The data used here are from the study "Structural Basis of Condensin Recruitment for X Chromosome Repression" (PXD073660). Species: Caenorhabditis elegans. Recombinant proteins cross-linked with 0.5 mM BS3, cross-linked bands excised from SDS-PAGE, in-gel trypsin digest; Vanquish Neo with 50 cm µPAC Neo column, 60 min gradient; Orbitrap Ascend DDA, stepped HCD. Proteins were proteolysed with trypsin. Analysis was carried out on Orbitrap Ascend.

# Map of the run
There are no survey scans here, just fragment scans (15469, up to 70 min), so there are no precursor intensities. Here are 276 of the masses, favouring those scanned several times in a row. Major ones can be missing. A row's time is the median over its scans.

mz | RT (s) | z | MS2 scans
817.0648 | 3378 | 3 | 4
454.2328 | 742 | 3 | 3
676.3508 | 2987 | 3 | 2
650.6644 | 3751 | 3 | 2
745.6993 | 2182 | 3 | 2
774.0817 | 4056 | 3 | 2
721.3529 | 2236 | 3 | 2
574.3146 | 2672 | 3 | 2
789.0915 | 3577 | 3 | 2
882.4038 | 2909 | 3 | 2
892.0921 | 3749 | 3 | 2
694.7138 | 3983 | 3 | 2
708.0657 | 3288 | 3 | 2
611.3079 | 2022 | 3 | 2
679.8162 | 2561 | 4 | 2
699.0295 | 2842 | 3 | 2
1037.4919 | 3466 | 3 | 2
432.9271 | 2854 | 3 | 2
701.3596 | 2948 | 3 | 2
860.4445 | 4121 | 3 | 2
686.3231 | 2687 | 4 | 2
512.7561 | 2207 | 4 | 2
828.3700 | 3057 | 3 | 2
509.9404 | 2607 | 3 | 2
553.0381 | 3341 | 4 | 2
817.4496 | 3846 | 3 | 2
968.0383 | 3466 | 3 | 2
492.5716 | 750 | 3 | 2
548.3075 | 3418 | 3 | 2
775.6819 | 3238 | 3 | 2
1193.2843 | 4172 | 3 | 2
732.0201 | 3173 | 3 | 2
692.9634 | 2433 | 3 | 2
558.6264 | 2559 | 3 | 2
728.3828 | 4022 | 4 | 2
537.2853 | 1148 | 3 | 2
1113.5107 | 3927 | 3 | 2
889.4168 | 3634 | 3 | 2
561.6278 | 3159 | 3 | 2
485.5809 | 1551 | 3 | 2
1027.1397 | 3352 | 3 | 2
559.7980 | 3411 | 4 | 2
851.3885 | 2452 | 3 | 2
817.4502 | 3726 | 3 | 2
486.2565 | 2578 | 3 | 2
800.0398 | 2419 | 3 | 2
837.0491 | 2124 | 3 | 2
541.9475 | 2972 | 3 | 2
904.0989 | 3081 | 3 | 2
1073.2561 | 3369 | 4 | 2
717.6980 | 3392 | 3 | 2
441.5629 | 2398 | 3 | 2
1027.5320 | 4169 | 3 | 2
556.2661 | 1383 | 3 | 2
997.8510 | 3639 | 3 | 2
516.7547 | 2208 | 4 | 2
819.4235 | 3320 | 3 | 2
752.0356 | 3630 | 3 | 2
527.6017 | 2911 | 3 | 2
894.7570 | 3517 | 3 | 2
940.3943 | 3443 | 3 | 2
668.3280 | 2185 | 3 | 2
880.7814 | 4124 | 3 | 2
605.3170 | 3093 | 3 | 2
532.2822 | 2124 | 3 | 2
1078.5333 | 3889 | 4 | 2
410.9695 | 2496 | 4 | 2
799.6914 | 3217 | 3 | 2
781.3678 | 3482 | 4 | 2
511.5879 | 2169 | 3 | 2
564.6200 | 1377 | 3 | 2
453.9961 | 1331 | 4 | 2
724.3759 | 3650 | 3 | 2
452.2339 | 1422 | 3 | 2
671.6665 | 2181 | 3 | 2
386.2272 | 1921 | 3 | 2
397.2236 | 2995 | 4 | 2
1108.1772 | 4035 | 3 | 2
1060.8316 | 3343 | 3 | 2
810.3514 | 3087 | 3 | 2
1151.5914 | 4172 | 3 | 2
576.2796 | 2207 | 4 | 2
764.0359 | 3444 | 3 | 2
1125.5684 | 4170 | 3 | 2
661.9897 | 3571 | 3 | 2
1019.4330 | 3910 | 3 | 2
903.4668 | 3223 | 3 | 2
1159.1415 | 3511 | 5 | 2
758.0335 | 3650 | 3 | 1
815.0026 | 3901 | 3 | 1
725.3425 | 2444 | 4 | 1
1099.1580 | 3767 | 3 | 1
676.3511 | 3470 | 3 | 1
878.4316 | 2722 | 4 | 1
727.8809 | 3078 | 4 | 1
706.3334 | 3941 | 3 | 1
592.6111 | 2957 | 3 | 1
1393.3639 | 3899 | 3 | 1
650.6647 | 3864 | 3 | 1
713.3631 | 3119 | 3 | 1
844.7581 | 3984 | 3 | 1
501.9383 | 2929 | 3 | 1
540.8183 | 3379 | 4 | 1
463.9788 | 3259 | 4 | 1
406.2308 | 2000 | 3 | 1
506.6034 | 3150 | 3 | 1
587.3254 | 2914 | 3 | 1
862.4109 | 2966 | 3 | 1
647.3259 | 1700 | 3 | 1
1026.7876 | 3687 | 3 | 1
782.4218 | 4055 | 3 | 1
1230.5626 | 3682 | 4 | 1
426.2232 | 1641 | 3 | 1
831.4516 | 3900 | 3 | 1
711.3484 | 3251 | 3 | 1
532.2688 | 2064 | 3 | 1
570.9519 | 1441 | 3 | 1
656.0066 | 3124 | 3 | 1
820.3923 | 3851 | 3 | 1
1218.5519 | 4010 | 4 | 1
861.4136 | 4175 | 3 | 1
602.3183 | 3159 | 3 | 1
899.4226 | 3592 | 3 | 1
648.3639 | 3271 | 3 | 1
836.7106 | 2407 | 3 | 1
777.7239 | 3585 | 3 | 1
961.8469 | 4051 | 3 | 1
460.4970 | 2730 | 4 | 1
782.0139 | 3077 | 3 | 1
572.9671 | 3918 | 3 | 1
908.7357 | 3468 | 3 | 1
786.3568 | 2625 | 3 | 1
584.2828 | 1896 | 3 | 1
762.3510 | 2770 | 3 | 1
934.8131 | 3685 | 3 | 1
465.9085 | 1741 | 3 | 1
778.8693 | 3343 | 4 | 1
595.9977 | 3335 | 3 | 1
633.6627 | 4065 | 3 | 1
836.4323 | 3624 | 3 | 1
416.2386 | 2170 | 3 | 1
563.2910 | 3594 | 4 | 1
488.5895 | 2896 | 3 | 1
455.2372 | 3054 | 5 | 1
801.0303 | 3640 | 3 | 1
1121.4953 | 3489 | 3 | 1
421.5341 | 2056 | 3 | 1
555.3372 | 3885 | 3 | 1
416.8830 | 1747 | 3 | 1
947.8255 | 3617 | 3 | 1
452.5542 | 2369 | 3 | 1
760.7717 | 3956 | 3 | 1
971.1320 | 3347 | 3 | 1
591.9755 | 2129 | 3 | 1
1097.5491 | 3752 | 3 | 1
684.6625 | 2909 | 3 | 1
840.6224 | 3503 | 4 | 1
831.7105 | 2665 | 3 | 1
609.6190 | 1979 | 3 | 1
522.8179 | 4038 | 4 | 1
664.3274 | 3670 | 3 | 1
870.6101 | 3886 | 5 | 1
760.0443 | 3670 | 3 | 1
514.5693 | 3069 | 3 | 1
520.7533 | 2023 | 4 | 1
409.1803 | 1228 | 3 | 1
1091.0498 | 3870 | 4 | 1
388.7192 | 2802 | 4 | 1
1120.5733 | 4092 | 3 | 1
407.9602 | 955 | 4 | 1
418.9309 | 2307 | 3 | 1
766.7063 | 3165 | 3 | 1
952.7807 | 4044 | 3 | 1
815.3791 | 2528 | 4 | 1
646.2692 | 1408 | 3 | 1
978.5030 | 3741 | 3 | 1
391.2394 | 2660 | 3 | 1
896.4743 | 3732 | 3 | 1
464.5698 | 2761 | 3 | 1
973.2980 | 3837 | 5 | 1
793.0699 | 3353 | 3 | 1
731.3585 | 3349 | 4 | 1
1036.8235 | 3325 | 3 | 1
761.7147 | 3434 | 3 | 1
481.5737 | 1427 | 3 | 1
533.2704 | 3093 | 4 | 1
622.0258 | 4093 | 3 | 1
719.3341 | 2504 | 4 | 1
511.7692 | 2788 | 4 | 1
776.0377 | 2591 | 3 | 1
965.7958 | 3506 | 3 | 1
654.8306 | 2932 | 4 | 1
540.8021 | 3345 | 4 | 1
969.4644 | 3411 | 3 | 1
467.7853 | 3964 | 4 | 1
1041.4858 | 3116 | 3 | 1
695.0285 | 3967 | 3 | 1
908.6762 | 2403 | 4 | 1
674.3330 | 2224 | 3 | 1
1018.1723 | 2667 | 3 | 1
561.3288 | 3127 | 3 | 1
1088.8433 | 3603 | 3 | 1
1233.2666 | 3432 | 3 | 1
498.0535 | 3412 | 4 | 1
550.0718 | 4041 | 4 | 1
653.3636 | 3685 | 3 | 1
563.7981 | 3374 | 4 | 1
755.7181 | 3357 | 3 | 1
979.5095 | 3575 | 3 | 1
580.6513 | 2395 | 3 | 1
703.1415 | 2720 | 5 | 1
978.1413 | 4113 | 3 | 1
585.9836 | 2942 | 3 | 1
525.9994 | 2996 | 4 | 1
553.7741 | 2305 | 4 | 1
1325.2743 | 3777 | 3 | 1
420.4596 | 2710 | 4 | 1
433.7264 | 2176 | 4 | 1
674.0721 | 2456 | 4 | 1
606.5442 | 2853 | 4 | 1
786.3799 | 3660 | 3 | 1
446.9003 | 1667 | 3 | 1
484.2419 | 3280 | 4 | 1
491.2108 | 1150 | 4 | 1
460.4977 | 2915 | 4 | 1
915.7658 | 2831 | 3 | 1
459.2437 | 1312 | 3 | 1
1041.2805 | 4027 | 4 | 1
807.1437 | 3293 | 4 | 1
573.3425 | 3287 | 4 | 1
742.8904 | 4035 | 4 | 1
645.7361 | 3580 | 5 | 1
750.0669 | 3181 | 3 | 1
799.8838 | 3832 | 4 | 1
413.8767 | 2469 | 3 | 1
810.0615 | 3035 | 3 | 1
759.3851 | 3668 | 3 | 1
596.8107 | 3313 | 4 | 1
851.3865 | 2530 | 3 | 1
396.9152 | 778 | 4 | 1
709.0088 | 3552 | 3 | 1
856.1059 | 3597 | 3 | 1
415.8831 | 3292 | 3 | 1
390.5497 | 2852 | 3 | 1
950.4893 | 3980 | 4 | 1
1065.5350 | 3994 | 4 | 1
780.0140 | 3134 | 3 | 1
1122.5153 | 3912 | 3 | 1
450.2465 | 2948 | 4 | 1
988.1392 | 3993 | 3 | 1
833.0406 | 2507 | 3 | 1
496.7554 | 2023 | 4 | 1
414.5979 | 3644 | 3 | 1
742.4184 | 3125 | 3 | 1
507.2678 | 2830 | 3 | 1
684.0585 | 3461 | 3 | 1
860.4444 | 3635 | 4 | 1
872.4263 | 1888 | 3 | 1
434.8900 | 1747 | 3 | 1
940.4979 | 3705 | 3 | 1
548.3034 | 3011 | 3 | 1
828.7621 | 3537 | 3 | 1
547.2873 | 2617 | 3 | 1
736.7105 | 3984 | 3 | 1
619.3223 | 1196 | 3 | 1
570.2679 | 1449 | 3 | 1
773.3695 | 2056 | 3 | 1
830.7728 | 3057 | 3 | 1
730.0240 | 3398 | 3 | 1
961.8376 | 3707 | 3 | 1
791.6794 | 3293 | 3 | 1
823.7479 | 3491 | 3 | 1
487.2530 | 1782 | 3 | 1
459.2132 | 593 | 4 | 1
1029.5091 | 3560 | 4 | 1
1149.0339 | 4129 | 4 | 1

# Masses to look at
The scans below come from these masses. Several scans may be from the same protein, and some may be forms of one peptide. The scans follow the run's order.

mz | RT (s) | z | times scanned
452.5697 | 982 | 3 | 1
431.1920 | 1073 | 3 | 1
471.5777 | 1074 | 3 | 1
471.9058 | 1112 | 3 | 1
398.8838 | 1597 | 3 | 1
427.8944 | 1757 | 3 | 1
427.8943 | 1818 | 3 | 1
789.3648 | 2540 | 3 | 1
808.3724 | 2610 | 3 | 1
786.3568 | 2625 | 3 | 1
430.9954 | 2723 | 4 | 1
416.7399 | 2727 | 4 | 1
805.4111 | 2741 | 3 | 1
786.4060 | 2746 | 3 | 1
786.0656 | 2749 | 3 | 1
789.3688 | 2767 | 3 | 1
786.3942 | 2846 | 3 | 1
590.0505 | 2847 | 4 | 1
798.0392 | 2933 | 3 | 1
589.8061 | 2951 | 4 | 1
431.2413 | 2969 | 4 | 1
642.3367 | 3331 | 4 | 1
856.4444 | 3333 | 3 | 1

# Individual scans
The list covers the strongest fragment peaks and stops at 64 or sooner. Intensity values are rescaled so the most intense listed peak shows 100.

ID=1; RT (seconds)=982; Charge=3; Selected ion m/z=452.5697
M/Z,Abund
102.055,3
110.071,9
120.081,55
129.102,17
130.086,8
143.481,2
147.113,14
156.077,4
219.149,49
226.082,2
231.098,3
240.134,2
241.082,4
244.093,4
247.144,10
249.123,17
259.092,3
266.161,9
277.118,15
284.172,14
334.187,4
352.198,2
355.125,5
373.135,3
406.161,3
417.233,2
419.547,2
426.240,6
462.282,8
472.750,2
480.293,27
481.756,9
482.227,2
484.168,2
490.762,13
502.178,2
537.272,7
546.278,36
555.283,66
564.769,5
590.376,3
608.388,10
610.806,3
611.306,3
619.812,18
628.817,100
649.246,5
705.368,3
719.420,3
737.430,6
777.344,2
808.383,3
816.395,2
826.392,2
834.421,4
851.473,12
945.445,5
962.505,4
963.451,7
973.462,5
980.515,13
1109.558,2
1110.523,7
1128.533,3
Fragment annotation: 102.055 [Imm-E] | 110.071 [Imm-H] | 120.081 [Imm-F] | 129.102 [y1-H2O] | 130.086 [y1-NH3] | 147.113 [y1] | 219.149 [a2] | 226.082 [internal EN-H2O] | 231.098 [internal EE-CO] | 241.082 [internal EE-H2O] | 244.093 [internal EN] | 247.144 [b2] | 249.123 [internal FE-CO] | 259.092 [internal EE] | 266.161 [y2-H2O] | 277.118 [internal FE] | 284.172 [y2] | 334.187 [internal PVH] | 355.125 [internal EEN-H2O] | 373.135 [internal EEN] | 406.161 [internal FEE] | 417.233 [y7-H2O++] | 419.547 [y10+++] | 426.240 [y7++] | 462.282 [y4-H2O] | 480.293 [y4] | 481.756 [y8-H2O++] | 490.762 [y8++] | 502.178 [internal EENE] | 546.278 [y9-H2O++] | 555.283 [y9++] | 608.388 [y5] | 619.812 [y10-H2O++] | 628.817 [y10++] | 719.420 [y6-H2O] | 737.430 [y6] | 851.473 [y7] | 962.505 [y8-H2O] | 973.462 [b8] | 980.515 [y8] | 1109.558 [y9]
Interpretation: VFEENEKPVHK
How sure: 99%
Protein: Zinc finger protein sdc-3 (sdc-3, P34706)

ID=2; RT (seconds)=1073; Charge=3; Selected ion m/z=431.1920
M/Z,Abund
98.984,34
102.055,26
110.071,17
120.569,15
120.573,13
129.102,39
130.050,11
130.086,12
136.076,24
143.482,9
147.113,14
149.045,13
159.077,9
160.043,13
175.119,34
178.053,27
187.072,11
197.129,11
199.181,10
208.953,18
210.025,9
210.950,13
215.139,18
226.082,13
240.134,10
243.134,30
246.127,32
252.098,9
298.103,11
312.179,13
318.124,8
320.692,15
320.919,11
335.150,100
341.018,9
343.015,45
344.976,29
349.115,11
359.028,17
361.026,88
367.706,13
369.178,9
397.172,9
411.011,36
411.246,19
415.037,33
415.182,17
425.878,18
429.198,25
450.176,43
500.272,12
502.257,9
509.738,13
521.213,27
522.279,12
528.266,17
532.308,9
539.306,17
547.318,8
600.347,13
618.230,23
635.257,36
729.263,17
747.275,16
Fragment annotation: 102.055 [Imm-E] | 175.119 [y1] | 215.139 [a2] | 243.134 [b2] | 318.124 [y2-NH3] | 335.150 [y2] | 415.182 [internal EEGV] | 429.198 [b4] | 450.176 [y3] | 500.272 [a5] | 521.213 [y4] | 528.266 [b5] | 618.230 [y5-NH3] | 635.257 [y5] | 747.275 [y6-NH3]
Interpretation: IEEGVENADC(cam)R
How sure: 99%
Protein: Zinc finger protein sdc-3 (sdc-3, P34706)

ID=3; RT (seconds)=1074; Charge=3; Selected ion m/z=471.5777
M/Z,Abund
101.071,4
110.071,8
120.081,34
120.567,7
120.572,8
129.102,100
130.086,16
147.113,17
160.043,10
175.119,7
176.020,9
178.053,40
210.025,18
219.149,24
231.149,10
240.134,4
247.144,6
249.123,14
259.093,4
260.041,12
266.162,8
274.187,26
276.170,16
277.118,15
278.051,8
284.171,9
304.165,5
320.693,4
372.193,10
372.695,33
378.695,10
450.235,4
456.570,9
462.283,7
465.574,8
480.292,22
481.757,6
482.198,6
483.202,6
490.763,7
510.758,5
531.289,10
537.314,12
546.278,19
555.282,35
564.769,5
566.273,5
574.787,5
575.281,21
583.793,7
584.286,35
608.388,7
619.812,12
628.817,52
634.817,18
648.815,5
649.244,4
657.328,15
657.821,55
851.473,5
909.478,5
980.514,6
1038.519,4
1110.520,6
Against scan 1, the neutral mass is about 57.02 Da heavier. The peaks in common include scan 1's y2, y4, y5, y7, y8, y8++, y9++ and y10++. Moved by the same mass: that scan's b2 to 304.165.
Fragment annotation: 110.071 [Imm-H] | 120.081 [Imm-F] | 129.102 [a1] | 130.086 [y1-NH3] | 147.113 [y1] | 249.123 [internal FE-CO] | 259.093 [internal EE] | 266.162 [y2-H2O] | 276.170 [a2] | 277.118 [internal FE] | 284.171 [y2] | 304.165 [b2] | 462.283 [y4-H2O] | 465.574 [p-H2O+++] | 480.292 [y4] | 481.757 [y8-H2O++] | 490.763 [y8++] | 546.278 [y9-H2O++] | 555.282 [y9++] | 608.388 [y5] | 619.812 [y10-H2O++] | 628.817 [y10++] | 851.473 [y7] | 980.514 [y8]
Interpretation: (cam)-VFEENEKPVHK
How sure: 65%
Competing matches: VFE(cam)ENEKPVHK (confidence 10%)
Protein: Zinc finger protein sdc-3 (sdc-3, P34706), if the peptide is right

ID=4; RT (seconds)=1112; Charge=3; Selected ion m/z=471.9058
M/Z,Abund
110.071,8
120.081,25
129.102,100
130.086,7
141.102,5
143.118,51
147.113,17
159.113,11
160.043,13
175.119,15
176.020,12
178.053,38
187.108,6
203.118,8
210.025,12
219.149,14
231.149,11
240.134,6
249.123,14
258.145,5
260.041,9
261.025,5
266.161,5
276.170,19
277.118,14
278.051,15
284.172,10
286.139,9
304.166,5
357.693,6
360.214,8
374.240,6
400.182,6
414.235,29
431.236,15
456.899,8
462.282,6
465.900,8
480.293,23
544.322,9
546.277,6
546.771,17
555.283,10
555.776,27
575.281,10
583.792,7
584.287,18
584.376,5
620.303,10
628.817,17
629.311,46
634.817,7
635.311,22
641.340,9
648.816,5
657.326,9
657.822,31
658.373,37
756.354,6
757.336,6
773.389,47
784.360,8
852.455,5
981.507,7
Compared with scan 1, the neutral mass is about 58.01 Da heavier. The peaks in common include scan 1's y1, y2 and y4. Moved by the same mass, divided by the ion's charge: scan 1's y9++ to 584.287, y10++ to 657.822.
Fragment annotation: 110.071 [Imm-H] | 120.081 [Imm-F] | 129.102 [y1-H2O] | 130.086 [y1-NH3] | 147.113 [y1] | 219.149 [a2] | 266.161 [y2-H2O] | 284.172 [y2] | 462.282 [y4-H2O] | 465.900 [p-H2O+++] | 480.293 [y4] | 575.281 [y9-H2O++] | 584.287 [y9++] | 648.816 [y10-H2O++] | 657.822 [y10++]
Interpretation: VFEENEK(cm)PVHK
How sure: 70%
Protein: Zinc finger protein sdc-3 (sdc-3, P34706), if the peptide is right

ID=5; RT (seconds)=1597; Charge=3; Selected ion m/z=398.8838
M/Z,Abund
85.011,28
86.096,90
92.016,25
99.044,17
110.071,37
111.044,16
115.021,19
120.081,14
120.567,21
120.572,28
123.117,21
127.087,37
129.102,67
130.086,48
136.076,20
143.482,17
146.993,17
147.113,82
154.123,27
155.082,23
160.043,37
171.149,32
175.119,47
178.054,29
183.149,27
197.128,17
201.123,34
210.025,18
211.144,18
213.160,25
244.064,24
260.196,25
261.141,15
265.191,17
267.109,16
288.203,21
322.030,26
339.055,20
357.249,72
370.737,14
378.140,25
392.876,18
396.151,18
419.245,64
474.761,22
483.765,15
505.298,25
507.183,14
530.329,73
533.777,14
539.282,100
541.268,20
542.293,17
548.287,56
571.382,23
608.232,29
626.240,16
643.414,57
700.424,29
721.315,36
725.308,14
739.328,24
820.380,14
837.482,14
Fragment annotation: 86.096 [Imm-L/I] | 110.071 [Imm-H] | 129.102 [y1-H2O] | 130.086 [y1-NH3] | 147.113 [y1] | 201.123 [a2] | 260.196 [y2] | 357.249 [y3] | 378.140 [internal EEH-H2O] | 392.876 [p-H2O+++] | 396.151 [internal EEH] | 419.245 [y7++] | 474.761 [y8-H2O++] | 483.765 [y8++] | 539.282 [y9-H2O++] | 548.287 [y9++] | 571.382 [y5] | 700.424 [y6] | 725.308 [b6] | 820.380 [b7-H2O] | 837.482 [y7]
Interpretation: VEEHETLPLK
How sure: 99%
Protein: Zinc finger protein sdc-3 (sdc-3, P34706)

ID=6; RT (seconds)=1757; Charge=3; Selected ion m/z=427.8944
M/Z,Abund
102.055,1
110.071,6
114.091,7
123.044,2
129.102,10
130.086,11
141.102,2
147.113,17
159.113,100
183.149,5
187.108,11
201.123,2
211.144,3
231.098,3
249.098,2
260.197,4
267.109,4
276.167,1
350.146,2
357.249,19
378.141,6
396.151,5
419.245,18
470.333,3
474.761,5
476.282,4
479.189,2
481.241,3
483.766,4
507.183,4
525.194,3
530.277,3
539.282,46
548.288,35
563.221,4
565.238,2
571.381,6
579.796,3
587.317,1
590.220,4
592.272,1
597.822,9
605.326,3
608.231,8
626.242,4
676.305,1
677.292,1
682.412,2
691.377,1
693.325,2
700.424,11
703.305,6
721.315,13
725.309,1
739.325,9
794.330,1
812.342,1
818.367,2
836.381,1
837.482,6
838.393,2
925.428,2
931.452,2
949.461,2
Compared with scan 5, the neutral mass is about 87.03 Da heavier. The peaks in common include that scan's y2, y3, y5, y6, y7, y7++, y8++ and y9++. Shifted by that mass: scan 5's b6 to 812.342 (b7 here).
Fragment annotation: 102.055 [Imm-E] | 110.071 [Imm-H] | 129.102 [y1-H2O] | 130.086 [y1-NH3] | 147.113 [y1] | 159.113 [a2] | 183.149 [internal LP-CO] | 187.108 [b2] | 211.144 [internal LP] | 231.098 [internal ET] | 249.098 [internal EH-H2O] | 260.197 [y2] | 267.109 [internal EH] | 357.249 [y3] | 378.141 [internal EEH-H2O] | 396.151 [internal EEH] | 419.245 [y7++] | 470.333 [y4] | 474.761 [y8-H2O++] | 481.241 [internal HETL] | 483.766 [y8++] | 525.194 [internal EEHE] | 539.282 [y9-H2O++] | 548.288 [y9++] | 571.381 [y5] | 597.822 [y10++] | 682.412 [y6-H2O] | 700.424 [y6] | 794.330 [b7-H2O] | 812.342 [b7] | 837.482 [y7] | 925.428 [b8]
Interpretation: SVEEHETLPLK
How sure: 99%
Protein: Zinc finger protein sdc-3 (sdc-3, P34706)

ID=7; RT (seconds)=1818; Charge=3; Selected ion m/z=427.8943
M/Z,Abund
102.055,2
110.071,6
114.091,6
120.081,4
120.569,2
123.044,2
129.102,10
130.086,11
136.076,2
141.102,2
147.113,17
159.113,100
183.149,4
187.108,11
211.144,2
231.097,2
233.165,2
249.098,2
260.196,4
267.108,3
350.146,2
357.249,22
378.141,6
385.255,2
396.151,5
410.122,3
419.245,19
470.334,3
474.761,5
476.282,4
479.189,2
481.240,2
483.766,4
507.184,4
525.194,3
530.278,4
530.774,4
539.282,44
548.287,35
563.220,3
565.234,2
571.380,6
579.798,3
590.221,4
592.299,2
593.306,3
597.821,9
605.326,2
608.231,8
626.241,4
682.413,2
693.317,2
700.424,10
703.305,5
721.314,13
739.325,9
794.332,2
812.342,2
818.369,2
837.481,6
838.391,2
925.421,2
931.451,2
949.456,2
The same precursor as scan 6. The peaks in common include that scan's y4, y5, y6, y7, y7++, y8++, y9++ and y10++.
Fragment annotation: 102.055 [Imm-E] | 110.071 [Imm-H] | 129.102 [y1-H2O] | 130.086 [y1-NH3] | 147.113 [y1] | 159.113 [a2] | 183.149 [internal LP-CO] | 187.108 [b2] | 211.144 [internal LP] | 231.097 [internal ET] | 249.098 [internal EH-H2O] | 260.196 [y2] | 267.108 [internal EH] | 357.249 [y3] | 378.141 [internal EEH-H2O] | 396.151 [internal EEH] | 419.245 [y7++] | 470.334 [y4] | 474.761 [y8-H2O++] | 481.240 [internal HETL] | 483.766 [y8++] | 525.194 [internal EEHE] | 539.282 [y9-H2O++] | 548.287 [y9++] | 571.380 [y5] | 597.821 [y10++] | 682.413 [y6-H2O] | 700.424 [y6] | 794.332 [b7-H2O] | 812.342 [b7] | 837.481 [y7] | 925.421 [b8]
Interpretation: SVEEHETLPLK
How sure: 99%
Protein: Zinc finger protein sdc-3 (sdc-3, P34706)

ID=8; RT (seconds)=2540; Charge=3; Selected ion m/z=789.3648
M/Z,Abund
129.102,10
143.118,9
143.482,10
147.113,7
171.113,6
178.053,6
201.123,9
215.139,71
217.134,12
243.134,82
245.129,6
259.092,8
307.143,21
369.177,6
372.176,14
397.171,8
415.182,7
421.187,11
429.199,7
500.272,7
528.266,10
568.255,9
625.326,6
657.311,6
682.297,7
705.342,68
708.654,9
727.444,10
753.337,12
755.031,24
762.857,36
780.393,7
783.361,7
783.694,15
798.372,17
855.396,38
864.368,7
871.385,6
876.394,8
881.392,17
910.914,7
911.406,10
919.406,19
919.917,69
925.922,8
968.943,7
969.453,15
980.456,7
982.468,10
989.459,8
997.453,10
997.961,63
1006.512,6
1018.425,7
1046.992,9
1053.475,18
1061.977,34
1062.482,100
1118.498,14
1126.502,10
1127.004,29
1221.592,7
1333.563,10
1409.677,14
Compared with scan 2, the neutral mass is about 1074.52 Da heavier. Recurring here: scan 2's b2, b4 and b5. Moved by the same mass: scan 2's y2 to 1409.677 (y11 here).
Fragment annotation: 129.102 [y1-H2O] | 147.113 [y1] | 215.139 [a2] | 243.134 [b2] | 259.092 [internal EE] | 307.143 [y2] | 372.176 [b3] | 415.182 [internal EEGV] | 421.187 [y3] | 429.199 [b4] | 500.272 [a5] | 528.266 [b5] | 568.255 [y4] | 625.326 [y10++] | 657.311 [b6] | 682.297 [y5] | 705.342 [y11++] | 708.654 [y18+++] | 753.337 [y6] | 762.857 [y12++] | 783.361 [p-H2O+++] | 783.694 [p-NH3+++] | 798.372 [y13++] | 855.396 [y14++] | 864.368 [y7-NH3] | 881.392 [y7] | 910.914 [y15-H2O++] | 911.406 [y15-NH3++] | 919.917 [y15++] | 969.453 [y16++] | 980.456 [y8] | 997.961 [y17++] | 1053.475 [y18-H2O++] | 1062.482 [y18++] | 1118.498 [y19-NH3++] | 1127.004 [y19++] | 1409.677 [y11]
Interpretation: IEEGVENADC(cam)RIVQANFNC(cam)K
How sure: 99%
Protein: Zinc finger protein sdc-3 (sdc-3, P34706)

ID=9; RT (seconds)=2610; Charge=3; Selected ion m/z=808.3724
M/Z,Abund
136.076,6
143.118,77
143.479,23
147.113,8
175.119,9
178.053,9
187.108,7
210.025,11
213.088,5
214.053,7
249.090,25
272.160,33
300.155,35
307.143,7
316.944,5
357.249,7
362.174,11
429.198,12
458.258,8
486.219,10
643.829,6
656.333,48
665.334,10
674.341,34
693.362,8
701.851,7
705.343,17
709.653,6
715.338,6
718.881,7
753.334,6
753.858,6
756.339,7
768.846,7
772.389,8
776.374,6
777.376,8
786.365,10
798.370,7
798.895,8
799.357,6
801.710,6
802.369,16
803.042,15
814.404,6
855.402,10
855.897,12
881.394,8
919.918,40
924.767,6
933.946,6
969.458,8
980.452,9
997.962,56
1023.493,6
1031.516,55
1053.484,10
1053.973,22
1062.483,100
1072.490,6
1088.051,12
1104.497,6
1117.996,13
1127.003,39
Relative to scan 8, this peptide measures about 57.02 Da heavier. The peaks in common include that scan's y11++, y13++, y14++, y15++, y16++, y17++, y18++ and y19++. Shifted by that mass: that scan's b2 to 300.155, b3 to 429.198, b4 to 486.219.
Fragment annotation: 143.118 [a1] | 147.113 [y1] | 272.160 [a2] | 300.155 [b2] | 307.143 [y2] | 429.198 [b3] | 486.219 [b4] | 705.343 [y11++] | 753.334 [y6] | 753.858 [y12-H2O++] | 798.370 [y13++] | 802.369 [p-H2O+++] | 855.402 [y14++] | 855.897 [y14++ isotope] | 881.394 [y7] | 919.918 [y15++] | 969.458 [y16++] | 997.962 [y17++] | 1053.484 [y18-H2O++] | 1053.973 [y18-NH3++] | 1062.483 [y18++] | 1117.996 [y19-H2O++] | 1127.003 [y19++]
Interpretation: (cam)-IEEGVENADC(cam)RIVQANFNC(cam)K
How sure: 70%
Competing matches: IE(cam)EGVENADC(cam)RIVQANFNC(cam)K (confidence 5%)
Protein: Zinc finger protein sdc-3 (sdc-3, P34706), if the peptide is right

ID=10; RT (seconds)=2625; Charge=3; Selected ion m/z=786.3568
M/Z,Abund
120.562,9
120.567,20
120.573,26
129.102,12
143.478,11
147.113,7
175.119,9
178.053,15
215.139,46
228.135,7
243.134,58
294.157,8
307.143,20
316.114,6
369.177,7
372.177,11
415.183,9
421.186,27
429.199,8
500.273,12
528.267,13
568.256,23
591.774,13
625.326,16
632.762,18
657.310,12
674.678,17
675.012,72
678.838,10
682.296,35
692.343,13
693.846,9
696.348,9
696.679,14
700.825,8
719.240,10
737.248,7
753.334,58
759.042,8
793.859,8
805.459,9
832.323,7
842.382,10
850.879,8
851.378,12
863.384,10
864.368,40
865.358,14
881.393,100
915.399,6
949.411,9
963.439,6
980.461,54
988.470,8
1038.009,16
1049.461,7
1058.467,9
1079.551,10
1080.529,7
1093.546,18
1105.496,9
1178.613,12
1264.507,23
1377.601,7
Compared with scan 8, this peptide measures about 9.02 Da lighter. Shared peaks include scan 8's y2, y3, y4, y5, y6, y7, y8 and y10++. Shifted by that mass, divided by the ion's charge: that scan's y11++ to 700.825, y13++ to 793.859, y14++ to 850.879, y15++ to 915.399.
Fragment annotation: 129.102 [y1-H2O] | 147.113 [y1] | 215.139 [a2] | 228.135 [internal VQ] | 243.134 [b2] | 307.143 [y2] | 316.114 [internal EEG] | 372.177 [b3] | 415.183 [internal EEGV] | 421.186 [y3] | 429.199 [b4] | 500.273 [a5] | 528.267 [b5] | 568.256 [y4] | 625.326 [y10++] | 632.762 [b11++] | 657.310 [b6] | 682.296 [y5] | 700.825 [y11++] | 753.334 [y6] | 793.859 [y13++] | 842.382 [b8] | 850.879 [y14++] | 851.378 [y14++ isotope] | 864.368 [y7-NH3] | 881.393 [y7] | 915.399 [y15++] | 963.439 [y8-NH3] | 980.461 [y8] | 1049.461 [y18-NH3++] | 1093.546 [y9] | 1264.507 [b11] | 1377.601 [b12]
Interpretation: IEEGVENADC(triox)RIVQANFNC(cam)K
How sure: 90%
Protein: Zinc finger protein sdc-3 (sdc-3, P34706)

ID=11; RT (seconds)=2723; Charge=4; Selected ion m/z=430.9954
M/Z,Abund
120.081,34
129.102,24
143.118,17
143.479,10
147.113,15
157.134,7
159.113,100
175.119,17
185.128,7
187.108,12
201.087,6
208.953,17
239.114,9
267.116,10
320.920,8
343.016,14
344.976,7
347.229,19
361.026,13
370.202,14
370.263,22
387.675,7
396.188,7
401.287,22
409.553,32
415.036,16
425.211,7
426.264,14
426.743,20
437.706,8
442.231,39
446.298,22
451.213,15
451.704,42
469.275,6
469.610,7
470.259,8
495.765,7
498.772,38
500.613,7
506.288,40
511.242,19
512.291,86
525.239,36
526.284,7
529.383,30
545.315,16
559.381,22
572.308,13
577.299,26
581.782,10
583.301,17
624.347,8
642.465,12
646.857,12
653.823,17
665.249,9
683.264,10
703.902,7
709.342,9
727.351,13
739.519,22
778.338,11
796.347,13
Fragment annotation: 159.113 [a2] | 175.119 [y1] | 187.108 [b2] | 370.263 [y6++] | 401.287 [y3] | 426.264 [y10+++] | 426.743 [p-NH3++++] | 469.275 [y11+++] | 469.610 [y11+++ isotope] | 512.291 [y12+++] | 529.383 [y4] | 545.315 [y13+++] | 642.465 [y5] | 739.519 [y6]
Interpretation: SVEEH(cam)ETLPLKIIR
How sure: 30%
Competing matches: (cam)-SVEEHETLPLKIIR (confidence 15%); SVEEHE(cam)TLPLKIIR (confidence 10%); SVEE(cam)HETLPLKIIR (confidence 10%)
Protein: Zinc finger protein sdc-3 (sdc-3, P34706), if the peptide is right

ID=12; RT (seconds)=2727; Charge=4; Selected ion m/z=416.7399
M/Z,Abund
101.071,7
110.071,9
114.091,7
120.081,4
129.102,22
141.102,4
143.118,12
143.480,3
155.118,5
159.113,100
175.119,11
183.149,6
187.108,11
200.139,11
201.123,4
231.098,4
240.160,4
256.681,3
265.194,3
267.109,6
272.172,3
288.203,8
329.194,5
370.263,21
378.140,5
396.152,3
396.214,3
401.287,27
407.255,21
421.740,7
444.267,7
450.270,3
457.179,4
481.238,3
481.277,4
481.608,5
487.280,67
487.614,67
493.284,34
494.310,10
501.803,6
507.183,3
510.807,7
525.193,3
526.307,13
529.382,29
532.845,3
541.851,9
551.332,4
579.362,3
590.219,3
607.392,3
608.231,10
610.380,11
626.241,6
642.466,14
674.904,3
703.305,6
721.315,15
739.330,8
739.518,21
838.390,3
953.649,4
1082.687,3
Relative to scan 6, this peptide measures about 382.27 Da heavier. The peaks in common include that scan's b2. Shifted by that mass: that scan's y1 to 529.382 (y4 here), y2 to 642.466 (y5 here), y3 to 739.518 (y6 here), y5 to 953.649 (y8 here), y6 to 1082.687 (y9 here).
Fragment annotation: 110.071 [Imm-H] | 159.113 [a2] | 175.119 [y1] | 187.108 [b2] | 231.098 [internal ET] | 256.681 [y4-NH3++] | 265.194 [y4++] | 267.109 [internal EH] | 288.203 [y2] | 370.263 [y6++] | 378.140 [internal EEH-H2O] | 396.152 [internal EEH] | 401.287 [y3] | 407.255 [y10+++] | 450.270 [y11+++] | 481.238 [internal HETL] | 493.284 [y12+++] | 525.193 [internal EEHE] | 526.307 [y13+++] | 529.382 [y4] | 532.845 [y9-H2O++] | 541.851 [y9++] | 610.380 [y10++] | 642.466 [y5] | 674.904 [y11++] | 739.518 [y6] | 953.649 [y8] | 1082.687 [y9]
Interpretation: SVEEHETLPLKIIR
How sure: 99%
Protein: Zinc finger protein sdc-3 (sdc-3, P34706)

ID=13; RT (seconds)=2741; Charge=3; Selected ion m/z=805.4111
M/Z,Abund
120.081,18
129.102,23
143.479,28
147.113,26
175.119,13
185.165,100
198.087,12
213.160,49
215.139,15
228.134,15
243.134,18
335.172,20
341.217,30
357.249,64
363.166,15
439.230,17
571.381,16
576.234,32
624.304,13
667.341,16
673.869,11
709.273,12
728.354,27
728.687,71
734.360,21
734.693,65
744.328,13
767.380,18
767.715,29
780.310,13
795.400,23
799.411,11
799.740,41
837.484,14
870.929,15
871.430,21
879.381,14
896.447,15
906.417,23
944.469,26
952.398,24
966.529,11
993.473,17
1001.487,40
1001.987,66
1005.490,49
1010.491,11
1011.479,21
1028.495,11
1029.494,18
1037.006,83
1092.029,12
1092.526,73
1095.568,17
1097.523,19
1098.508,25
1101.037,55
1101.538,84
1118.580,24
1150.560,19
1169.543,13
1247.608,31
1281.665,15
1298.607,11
Fragment annotation: 120.081 [Imm-F] | 129.102 [y1-H2O] | 147.113 [y1] | 185.165 [a2] | 213.160 [b2] | 341.217 [b3] | 357.249 [y3] | 571.381 [y5] | 767.715 [y19+++] | 799.411 [p-H2O+++] | 799.740 [p-NH3+++] | 837.484 [y7] | 871.430 [y14++] | 966.529 [y8] | 993.473 [y16-NH3++] | 1001.987 [y16++] | 1028.495 [y17-H2O++] | 1029.494 [b17++] | 1092.526 [y18-H2O++] | 1095.568 [y9] | 1101.538 [y18++] | 1281.665 [y11]
Interpretation: IVQANFNC(cam)K(cm)SVEEHETLPLK
How sure: 40%
Protein: Zinc finger protein sdc-3 (sdc-3, P34706), if the peptide is right

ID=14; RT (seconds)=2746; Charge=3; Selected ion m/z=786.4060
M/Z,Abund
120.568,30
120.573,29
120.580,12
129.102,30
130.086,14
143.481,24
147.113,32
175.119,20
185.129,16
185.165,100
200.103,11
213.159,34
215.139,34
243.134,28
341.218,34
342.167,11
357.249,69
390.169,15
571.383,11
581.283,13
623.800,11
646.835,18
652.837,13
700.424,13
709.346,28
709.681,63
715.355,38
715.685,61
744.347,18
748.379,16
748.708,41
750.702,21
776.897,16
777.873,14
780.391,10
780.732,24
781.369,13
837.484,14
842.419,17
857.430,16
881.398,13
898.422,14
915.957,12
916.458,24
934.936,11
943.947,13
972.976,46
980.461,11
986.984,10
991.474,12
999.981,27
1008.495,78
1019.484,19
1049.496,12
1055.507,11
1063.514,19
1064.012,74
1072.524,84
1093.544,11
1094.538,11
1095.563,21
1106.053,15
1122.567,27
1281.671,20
Fragment annotation: 129.102 [y1-H2O] | 130.086 [y1-NH3] | 147.113 [y1] | 185.165 [a2] | 200.103 [internal QA] | 213.159 [b2] | 215.139 [internal TL] | 341.218 [b3] | 357.249 [y3] | 571.383 [y5] | 700.424 [y6] | 715.355 [y18+++] | 715.685 [y18+++ isotope] | 748.379 [y19+++] | 748.708 [y19+++ isotope] | 780.391 [p-NH3+++] | 780.732 [p-NH3+++ isotope] | 837.484 [y7] | 842.419 [y14++] | 915.957 [y15++] | 916.458 [y15++ isotope] | 934.936 [b16-H2O++] | 943.947 [b16++] | 972.976 [y16++] | 991.474 [b17-H2O++] | 999.981 [y17-NH3++] | 1008.495 [y17++] | 1063.514 [y18-H2O++] | 1064.012 [y18-NH3++] | 1072.524 [y18++] | 1095.563 [y9] | 1281.671 [y11]
Interpretation: IVQANFNC(cam)KSVEEHETLPLK picked at isotope +1
How sure: 99%
Protein: Zinc finger protein sdc-3 (sdc-3, P34706)

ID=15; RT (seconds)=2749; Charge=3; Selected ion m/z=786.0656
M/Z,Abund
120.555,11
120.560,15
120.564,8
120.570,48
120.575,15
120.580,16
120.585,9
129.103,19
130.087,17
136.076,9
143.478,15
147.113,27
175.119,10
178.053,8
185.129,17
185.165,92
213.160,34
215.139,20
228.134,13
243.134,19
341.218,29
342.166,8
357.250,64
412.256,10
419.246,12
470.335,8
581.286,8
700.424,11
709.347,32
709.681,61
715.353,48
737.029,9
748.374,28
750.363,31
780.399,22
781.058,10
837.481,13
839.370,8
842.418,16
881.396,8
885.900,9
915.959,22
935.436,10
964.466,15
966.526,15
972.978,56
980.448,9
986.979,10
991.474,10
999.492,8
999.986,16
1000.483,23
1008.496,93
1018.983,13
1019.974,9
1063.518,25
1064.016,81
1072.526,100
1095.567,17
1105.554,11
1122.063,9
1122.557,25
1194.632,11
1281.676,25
Compared with scan 6, this peptide measures about 1074.51 Da heavier. Recurring here: scan 6's y1, y3, y4, y6, y7 and y7++.
Fragment annotation: 129.103 [y1-H2O] | 130.087 [y1-NH3] | 147.113 [y1] | 185.165 [a2] | 213.160 [b2] | 215.139 [internal TL] | 228.134 [internal VQ] | 341.218 [b3] | 357.250 [y3] | 412.256 [b4] | 419.246 [y7++] | 470.335 [y4] | 700.424 [y6] | 715.353 [y18+++] | 748.374 [y19+++] | 780.399 [p-NH3+++] | 837.481 [y7] | 842.418 [y14++] | 915.959 [y15++] | 964.466 [y16-NH3++] | 966.526 [y8] | 972.978 [y16++] | 991.474 [b17-H2O++] | 999.492 [y17-H2O++] | 999.986 [y17-NH3++] | 1000.483 [b17++] | 1008.496 [y17++] | 1063.518 [y18-H2O++] | 1064.016 [y18-NH3++] | 1072.526 [y18++] | 1095.567 [y9] | 1105.554 [b19++] | 1122.063 [y19++] | 1194.632 [y10] | 1281.676 [y11]
Interpretation: IVQANFNC(cam)KSVEEHETLPLK
How sure: 90%
Protein: Zinc finger protein sdc-3 (sdc-3, P34706)

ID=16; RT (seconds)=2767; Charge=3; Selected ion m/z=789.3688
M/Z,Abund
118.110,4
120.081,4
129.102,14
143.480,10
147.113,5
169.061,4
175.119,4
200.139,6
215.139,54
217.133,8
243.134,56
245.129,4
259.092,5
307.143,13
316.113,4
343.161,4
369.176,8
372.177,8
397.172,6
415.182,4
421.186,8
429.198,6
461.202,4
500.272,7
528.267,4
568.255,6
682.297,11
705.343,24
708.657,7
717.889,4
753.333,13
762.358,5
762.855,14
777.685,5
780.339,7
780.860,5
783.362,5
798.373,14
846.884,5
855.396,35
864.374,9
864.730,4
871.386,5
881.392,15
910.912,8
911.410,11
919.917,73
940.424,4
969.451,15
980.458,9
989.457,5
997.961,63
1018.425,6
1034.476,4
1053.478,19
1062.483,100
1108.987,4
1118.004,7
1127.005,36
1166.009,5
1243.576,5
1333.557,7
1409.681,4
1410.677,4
Same precursor as scan 8, but 4 min later. Shared peaks include that scan's y13++, y14++, y15++, y16++, y17++, y18++, y18+++ and y19++.
Fragment annotation: 120.081 [Imm-F] | 129.102 [y1-H2O] | 147.113 [y1] | 215.139 [a2] | 243.134 [b2] | 259.092 [internal EE] | 307.143 [y2] | 316.113 [internal EEG] | 343.161 [internal VEN] | 372.177 [b3] | 415.182 [internal EEGV] | 421.186 [y3] | 429.198 [b4] | 500.272 [a5] | 528.267 [b5] | 568.255 [y4] | 682.297 [y5] | 705.343 [y11++] | 708.657 [y18+++] | 753.333 [y6] | 762.855 [y12++] | 783.362 [p-H2O+++] | 798.373 [y13++] | 846.884 [y14-NH3++] | 855.396 [y14++] | 864.374 [y7-NH3] | 881.392 [y7] | 910.912 [y15-H2O++] | 911.410 [y15-NH3++] | 919.917 [y15++] | 969.451 [y16++] | 980.458 [y8] | 989.457 [y17-NH3++] | 997.961 [y17++] | 1053.478 [y18-H2O++] | 1062.483 [y18++] | 1118.004 [y19-H2O++] | 1127.005 [y19++] | 1409.681 [y11] | 1410.677 [y11 isotope]
Interpretation: IEEGVENADC(cam)RIVQANFNC(cam)K
How sure: 99%
Protein: Zinc finger protein sdc-3 (sdc-3, P34706)

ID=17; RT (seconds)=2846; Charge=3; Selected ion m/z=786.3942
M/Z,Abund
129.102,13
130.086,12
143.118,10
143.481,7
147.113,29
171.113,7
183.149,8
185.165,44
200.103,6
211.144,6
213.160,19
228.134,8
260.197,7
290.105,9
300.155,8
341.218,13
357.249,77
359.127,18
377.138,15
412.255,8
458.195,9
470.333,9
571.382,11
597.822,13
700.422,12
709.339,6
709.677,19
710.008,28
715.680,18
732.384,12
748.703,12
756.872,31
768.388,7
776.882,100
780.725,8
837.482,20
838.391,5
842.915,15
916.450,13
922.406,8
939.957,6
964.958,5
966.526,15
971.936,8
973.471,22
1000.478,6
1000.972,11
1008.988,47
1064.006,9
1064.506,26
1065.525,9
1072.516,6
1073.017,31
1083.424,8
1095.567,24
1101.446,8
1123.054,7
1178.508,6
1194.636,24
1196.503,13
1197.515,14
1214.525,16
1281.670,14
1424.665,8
Against scan 15, this peptide measures about 0.99 Da heavier. Shared peaks include scan 15's y3, y4, y6, y7, y8, y9, y10 and y11. Shifted by that mass, divided by the ion's charge: scan 15's b17++ to 1000.972, y14++ to 842.915, y15++ to 916.450, y16++ to 973.471, y17++ to 1008.988.
Fragment annotation: 129.102 [y1-H2O] | 130.086 [y1-NH3] | 147.113 [y1] | 183.149 [internal LP-CO] | 185.165 [a2] | 200.103 [internal QA] | 211.144 [internal LP] | 213.160 [b2] | 228.134 [internal VQ] | 260.197 [y2] | 341.218 [b3] | 357.249 [y3] | 412.255 [b4] | 470.333 [y4] | 571.382 [y5] | 597.822 [y10++] | 700.422 [y6] | 715.680 [y18+++] | 748.703 [y19+++] | 776.882 [y13-NH3++] | 780.725 [p-NH3+++] | 837.482 [y7] | 842.915 [y14++] | 916.450 [y15++] | 964.958 [y16-NH3++] | 966.526 [y8] | 973.471 [y16++] | 1000.478 [y17-NH3++] | 1000.972 [b17++] | 1008.988 [y17++] | 1064.006 [y18-H2O++] | 1064.506 [y18-NH3++] | 1073.017 [y18++] | 1095.567 [y9] | 1194.636 [y10] | 1281.670 [y11]
Interpretation: IVQANFN(deam)C(cam)KSVEEHETLPLK
How sure: 95%
Protein: Zinc finger protein sdc-3 (sdc-3, P34706)

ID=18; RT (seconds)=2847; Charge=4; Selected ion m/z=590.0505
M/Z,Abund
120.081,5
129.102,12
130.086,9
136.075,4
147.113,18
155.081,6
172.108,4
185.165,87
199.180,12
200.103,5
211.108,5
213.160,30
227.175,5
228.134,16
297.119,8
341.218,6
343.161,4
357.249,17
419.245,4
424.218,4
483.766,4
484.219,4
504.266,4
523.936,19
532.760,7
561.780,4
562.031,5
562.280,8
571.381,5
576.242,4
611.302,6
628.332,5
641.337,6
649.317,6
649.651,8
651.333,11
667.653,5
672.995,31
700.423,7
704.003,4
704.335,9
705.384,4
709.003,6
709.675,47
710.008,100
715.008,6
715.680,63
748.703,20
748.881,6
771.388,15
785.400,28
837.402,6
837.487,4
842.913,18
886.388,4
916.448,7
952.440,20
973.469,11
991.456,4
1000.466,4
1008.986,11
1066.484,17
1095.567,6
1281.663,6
Same neutral mass as scan 17, in a different charge state and at about the same time. The peaks in common include that scan's y9, y11, y14++, y15++, y16++, y17++, y18+++ and y19+++.
Fragment annotation: 120.081 [Imm-F] | 129.102 [y1-H2O] | 130.086 [y1-NH3] | 147.113 [y1] | 172.108 [internal QA-CO] | 185.165 [a2] | 200.103 [internal QA] | 213.160 [b2] | 228.134 [internal VQ] | 341.218 [b3] | 357.249 [y3] | 419.245 [y7++] | 483.766 [y8++] | 523.936 [y13+++] | 561.780 [y19++++] | 562.031 [y19++++ isotope] | 562.280 [y14+++] | 571.381 [y5] | 611.302 [y15+++] | 641.337 [y11++] | 649.317 [y16+++] | 649.651 [y16+++ isotope] | 667.653 [b17+++] | 672.995 [y17+++] | 700.423 [y6] | 705.384 [y12++] | 715.680 [y18+++] | 748.703 [y19+++] | 785.400 [y13++] | 837.487 [y7] | 842.913 [y14++] | 916.448 [y15++] | 973.469 [y16++] | 1000.466 [y17-NH3++] | 1008.986 [y17++] | 1095.567 [y9] | 1281.663 [y11]
Interpretation: IVQANFN(deam)C(cam)KSVEEHETLPLK
How sure: 98%
Protein: Zinc finger protein sdc-3 (sdc-3, P34706)

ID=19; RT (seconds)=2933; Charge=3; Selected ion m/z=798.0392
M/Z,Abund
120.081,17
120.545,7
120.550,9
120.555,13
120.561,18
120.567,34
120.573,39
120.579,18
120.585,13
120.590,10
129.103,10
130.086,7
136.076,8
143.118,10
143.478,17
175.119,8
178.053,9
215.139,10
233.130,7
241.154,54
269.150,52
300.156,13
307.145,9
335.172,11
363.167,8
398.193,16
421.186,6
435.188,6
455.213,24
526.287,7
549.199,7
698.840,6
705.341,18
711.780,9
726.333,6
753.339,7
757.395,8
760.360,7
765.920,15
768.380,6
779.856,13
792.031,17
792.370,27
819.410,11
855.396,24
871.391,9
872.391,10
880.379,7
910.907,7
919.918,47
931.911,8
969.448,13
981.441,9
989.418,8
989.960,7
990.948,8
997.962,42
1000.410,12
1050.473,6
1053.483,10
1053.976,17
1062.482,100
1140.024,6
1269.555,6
Fragment annotation: 120.081 [Imm-F] | 129.103 [y1-H2O] | 130.086 [y1-NH3] | 241.154 [a2] | 269.150 [b2] | 307.145 [y2] | 398.193 [b3] | 421.186 [y3] | 455.213 [b4] | 705.341 [y11++] | 753.339 [y6] | 792.031 [p-H2O+++] | 792.370 [p-NH3+++] | 855.396 [y14++] | 910.907 [y15-H2O++] | 919.918 [y15++] | 969.448 [y16++] | 997.962 [y17++] | 1053.483 [y18-H2O++] | 1053.976 [y18-NH3++] | 1062.482 [y18++]
Interpretation: (+26)-IEEGVENADC(cam)RIVQANFNC(cam)K
How sure: 30%
Protein: Zinc finger protein sdc-3 (sdc-3, P34706), if the peptide is right

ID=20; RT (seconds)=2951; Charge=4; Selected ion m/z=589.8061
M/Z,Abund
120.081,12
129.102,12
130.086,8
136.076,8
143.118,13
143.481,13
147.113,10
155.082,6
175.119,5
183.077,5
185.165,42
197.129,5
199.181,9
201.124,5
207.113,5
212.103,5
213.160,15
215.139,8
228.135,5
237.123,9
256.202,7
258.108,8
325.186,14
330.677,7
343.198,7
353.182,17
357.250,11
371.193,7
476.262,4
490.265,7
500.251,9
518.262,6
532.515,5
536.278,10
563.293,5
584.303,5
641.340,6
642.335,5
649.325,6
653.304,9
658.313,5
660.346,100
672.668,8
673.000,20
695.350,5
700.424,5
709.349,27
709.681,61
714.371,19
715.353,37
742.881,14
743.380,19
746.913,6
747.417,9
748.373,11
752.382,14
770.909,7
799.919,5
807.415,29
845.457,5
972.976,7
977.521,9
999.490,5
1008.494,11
The same neutral mass as scan 15, in a different charge state, but 3 min later. Recurring here: that scan's b2, y1, y3, y6, y16++, y17++, y18+++ and y19+++.
Fragment annotation: 120.081 [Imm-F] | 129.102 [y1-H2O] | 130.086 [y1-NH3] | 147.113 [y1] | 185.165 [a2] | 213.160 [b2] | 357.250 [y3] | 641.340 [y11++] | 672.668 [y17+++] | 700.424 [y6] | 715.353 [y18+++] | 748.373 [y19+++] | 972.976 [y16++] | 999.490 [y17-H2O++] | 1008.494 [y17++]
Interpretation: IVQANFNC(cam)KSVEEHETLPLK
How sure: 90%
Protein: Zinc finger protein sdc-3 (sdc-3, P34706)

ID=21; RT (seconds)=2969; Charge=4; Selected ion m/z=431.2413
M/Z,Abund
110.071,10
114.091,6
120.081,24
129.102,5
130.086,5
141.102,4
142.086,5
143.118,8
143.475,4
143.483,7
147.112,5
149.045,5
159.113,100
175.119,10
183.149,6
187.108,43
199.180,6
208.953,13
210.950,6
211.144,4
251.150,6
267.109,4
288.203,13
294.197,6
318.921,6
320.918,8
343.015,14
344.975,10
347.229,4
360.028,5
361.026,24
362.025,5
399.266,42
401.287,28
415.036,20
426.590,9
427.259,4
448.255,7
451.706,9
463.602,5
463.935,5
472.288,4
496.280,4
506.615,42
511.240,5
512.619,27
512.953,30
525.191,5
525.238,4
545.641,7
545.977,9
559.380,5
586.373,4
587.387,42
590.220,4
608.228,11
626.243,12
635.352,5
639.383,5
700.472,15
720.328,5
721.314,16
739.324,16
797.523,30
Compared with scan 12, this peptide measures about 58.01 Da heavier. The peaks in common include that scan's b2, y1, y2 and y3. Shifted by that mass, divided by the ion's charge: that scan's y4 to 587.387, y4++ to 294.197, y5 to 700.472, y6 to 797.523, y6++ to 399.266.
Fragment annotation: 110.071 [Imm-H] | 159.113 [a2] | 175.119 [y1] | 183.149 [internal LP-CO] | 187.108 [b2] | 211.144 [internal LP] | 267.109 [internal EH] | 288.203 [y2] | 294.197 [y4++] | 399.266 [y6++] | 401.287 [y3] | 426.590 [y10+++] | 512.619 [y12+++] | 512.953 [y12+++ isotope] | 525.191 [internal EEHE] | 545.641 [y13+++] | 545.977 [y13+++ isotope] | 587.387 [y4] | 639.383 [y10++] | 700.472 [y5] | 797.523 [y6]
Interpretation: SVEEHETLPLK(cm)IIR
How sure: 75%
Protein: Zinc finger protein sdc-3 (sdc-3, P34706), if the peptide is right

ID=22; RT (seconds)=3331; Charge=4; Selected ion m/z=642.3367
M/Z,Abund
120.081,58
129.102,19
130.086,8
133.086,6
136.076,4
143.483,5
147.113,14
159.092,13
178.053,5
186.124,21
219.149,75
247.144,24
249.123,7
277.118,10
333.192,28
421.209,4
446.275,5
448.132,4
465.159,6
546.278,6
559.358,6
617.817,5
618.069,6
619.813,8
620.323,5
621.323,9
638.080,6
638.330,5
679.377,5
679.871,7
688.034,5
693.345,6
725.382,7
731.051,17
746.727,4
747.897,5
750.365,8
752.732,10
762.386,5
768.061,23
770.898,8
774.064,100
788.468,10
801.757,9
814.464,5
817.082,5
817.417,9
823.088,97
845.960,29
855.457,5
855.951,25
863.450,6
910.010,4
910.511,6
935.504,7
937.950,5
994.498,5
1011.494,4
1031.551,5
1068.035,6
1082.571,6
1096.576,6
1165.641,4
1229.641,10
Relative to scan 1, the neutral mass is about 1210.63 Da heavier. Recurring here: scan 1's b2 and y1. Moved by the same mass, divided by the ion's charge: that scan's y7++ to 1031.551 (y16++ here), y10+++ to 823.088 (y19+++ here).
Fragment annotation: 120.081 [Imm-F] | 129.102 [y1-H2O] | 130.086 [y1-NH3] | 147.113 [y1] | 159.092 [Imm-W] | 219.149 [a2] | 247.144 [b2] | 249.123 [internal FE-CO] | 277.118 [internal FE] | 333.192 [y2] | 446.275 [y3] | 559.358 [y4] | 638.080 [p-NH3++++] | 638.330 [p-NH3++++ isotope] | 679.377 [y10++] | 688.034 [y16+++] | 731.051 [y17+++] | 747.897 [y11++] | 774.064 [y18+++] | 788.468 [y6] | 823.088 [y19+++] | 845.960 [y13++] | 910.010 [y14++] | 910.511 [y14++ isotope] | 935.504 [y7] | 1031.551 [y16++] | 1082.571 [y8] | 1165.641 [y9-CH4SO] | 1229.641 [y9]
Interpretation: VFEENEKPVHKFFM(ox)TQIIWK
How sure: 99%
Protein: Zinc finger protein sdc-3 (sdc-3, P34706)

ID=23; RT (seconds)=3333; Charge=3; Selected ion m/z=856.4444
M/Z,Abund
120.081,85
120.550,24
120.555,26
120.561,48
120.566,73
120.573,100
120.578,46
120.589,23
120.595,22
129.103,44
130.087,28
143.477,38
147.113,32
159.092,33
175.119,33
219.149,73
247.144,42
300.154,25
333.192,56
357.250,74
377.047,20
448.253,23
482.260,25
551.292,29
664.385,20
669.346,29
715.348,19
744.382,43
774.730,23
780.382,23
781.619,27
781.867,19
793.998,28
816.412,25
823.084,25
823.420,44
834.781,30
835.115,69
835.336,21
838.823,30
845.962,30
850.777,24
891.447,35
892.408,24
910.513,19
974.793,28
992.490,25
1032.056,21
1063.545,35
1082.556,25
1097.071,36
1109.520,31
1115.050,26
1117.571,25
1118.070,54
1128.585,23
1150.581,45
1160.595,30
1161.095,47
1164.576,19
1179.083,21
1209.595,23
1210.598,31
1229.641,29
Fragment annotation: 120.081 [Imm-F] | 129.103 [y1-H2O] | 130.087 [y1-NH3] | 147.113 [y1] | 159.092 [Imm-W] | 219.149 [a2] | 247.144 [b2] | 333.192 [y2] | 669.346 [b11++] | 816.412 [b13++] | 823.084 [y19+++] | 823.420 [y19+++ isotope] | 834.781 [p-CH4SO+++] | 835.115 [p-CH4SO+++ isotope] | 845.962 [y13++] | 1117.571 [b18++] | 1118.070 [b18++ isotope] | 1160.595 [y18++] | 1161.095 [y18++ isotope] | 1209.595 [b10] | 1210.598 [b10 isotope] | 1229.641 [y9]
Interpretation: VFEENEKPVHKFFM(ox)TQIIWK picked at isotope +1
How sure: 90%
Protein: Zinc finger protein sdc-3 (sdc-3, P34706)

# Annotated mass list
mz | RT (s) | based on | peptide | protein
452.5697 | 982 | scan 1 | VFEENEKPVHK | sdc-3
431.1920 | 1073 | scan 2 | IEEGVENADC(cam)R | sdc-3
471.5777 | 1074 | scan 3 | (cam)-VFEENEKPVHK (uncertain) | sdc-3, if the peptide is right
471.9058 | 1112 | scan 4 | VFEENEK(cm)PVHK (uncertain) | sdc-3, if the peptide is right
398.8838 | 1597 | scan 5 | VEEHETLPLK | sdc-3
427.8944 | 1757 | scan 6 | SVEEHETLPLK | sdc-3
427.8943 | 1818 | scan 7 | SVEEHETLPLK | sdc-3
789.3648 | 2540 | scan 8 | IEEGVENADC(cam)RIVQANFNC(cam)K | sdc-3
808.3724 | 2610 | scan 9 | (cam)-IEEGVENADC(cam)RIVQANFNC(cam)K (uncertain) | sdc-3, if the peptide is right
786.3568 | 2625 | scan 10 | IEEGVENADC(triox)RIVQANFNC(cam)K | sdc-3
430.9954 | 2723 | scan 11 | SVEEH(cam)ETLPLKIIR (only a guess) | sdc-3, if the peptide is right
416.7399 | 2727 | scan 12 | SVEEHETLPLKIIR | sdc-3
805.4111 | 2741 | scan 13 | IVQANFNC(cam)K(cm)SVEEHETLPLK (only a guess) | sdc-3, if the peptide is right
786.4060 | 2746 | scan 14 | IVQANFNC(cam)KSVEEHETLPLK picked at isotope +1 | sdc-3
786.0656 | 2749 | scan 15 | IVQANFNC(cam)KSVEEHETLPLK | sdc-3
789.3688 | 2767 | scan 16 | IEEGVENADC(cam)RIVQANFNC(cam)K | sdc-3
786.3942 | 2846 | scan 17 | IVQANFN(deam)C(cam)KSVEEHETLPLK | sdc-3
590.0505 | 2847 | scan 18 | IVQANFN(deam)C(cam)KSVEEHETLPLK | sdc-3
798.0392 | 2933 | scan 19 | (+26)-IEEGVENADC(cam)RIVQANFNC(cam)K (only a guess) | sdc-3, if the peptide is right
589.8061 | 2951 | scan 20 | IVQANFNC(cam)KSVEEHETLPLK | sdc-3
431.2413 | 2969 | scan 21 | SVEEHETLPLK(cm)IIR (uncertain) | sdc-3, if the peptide is right
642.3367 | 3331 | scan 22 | VFEENEKPVHKFFM(ox)TQIIWK | sdc-3
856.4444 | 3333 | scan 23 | VFEENEKPVHKFFM(ox)TQIIWK picked at isotope +1 | sdc-3

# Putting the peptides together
- Scans 1, 2, 5, 6, 7, 8, 10, 12, 14, 15, 16, 17, 18, 20, 22 and 23: 8 peptides of Zinc finger protein sdc-3 (sdc-3, P34706). These scans cover residues 1768-1821 of its 2150 residues. Scans 3, 4, 9, 11, 13, 19 and 21 may belong here too.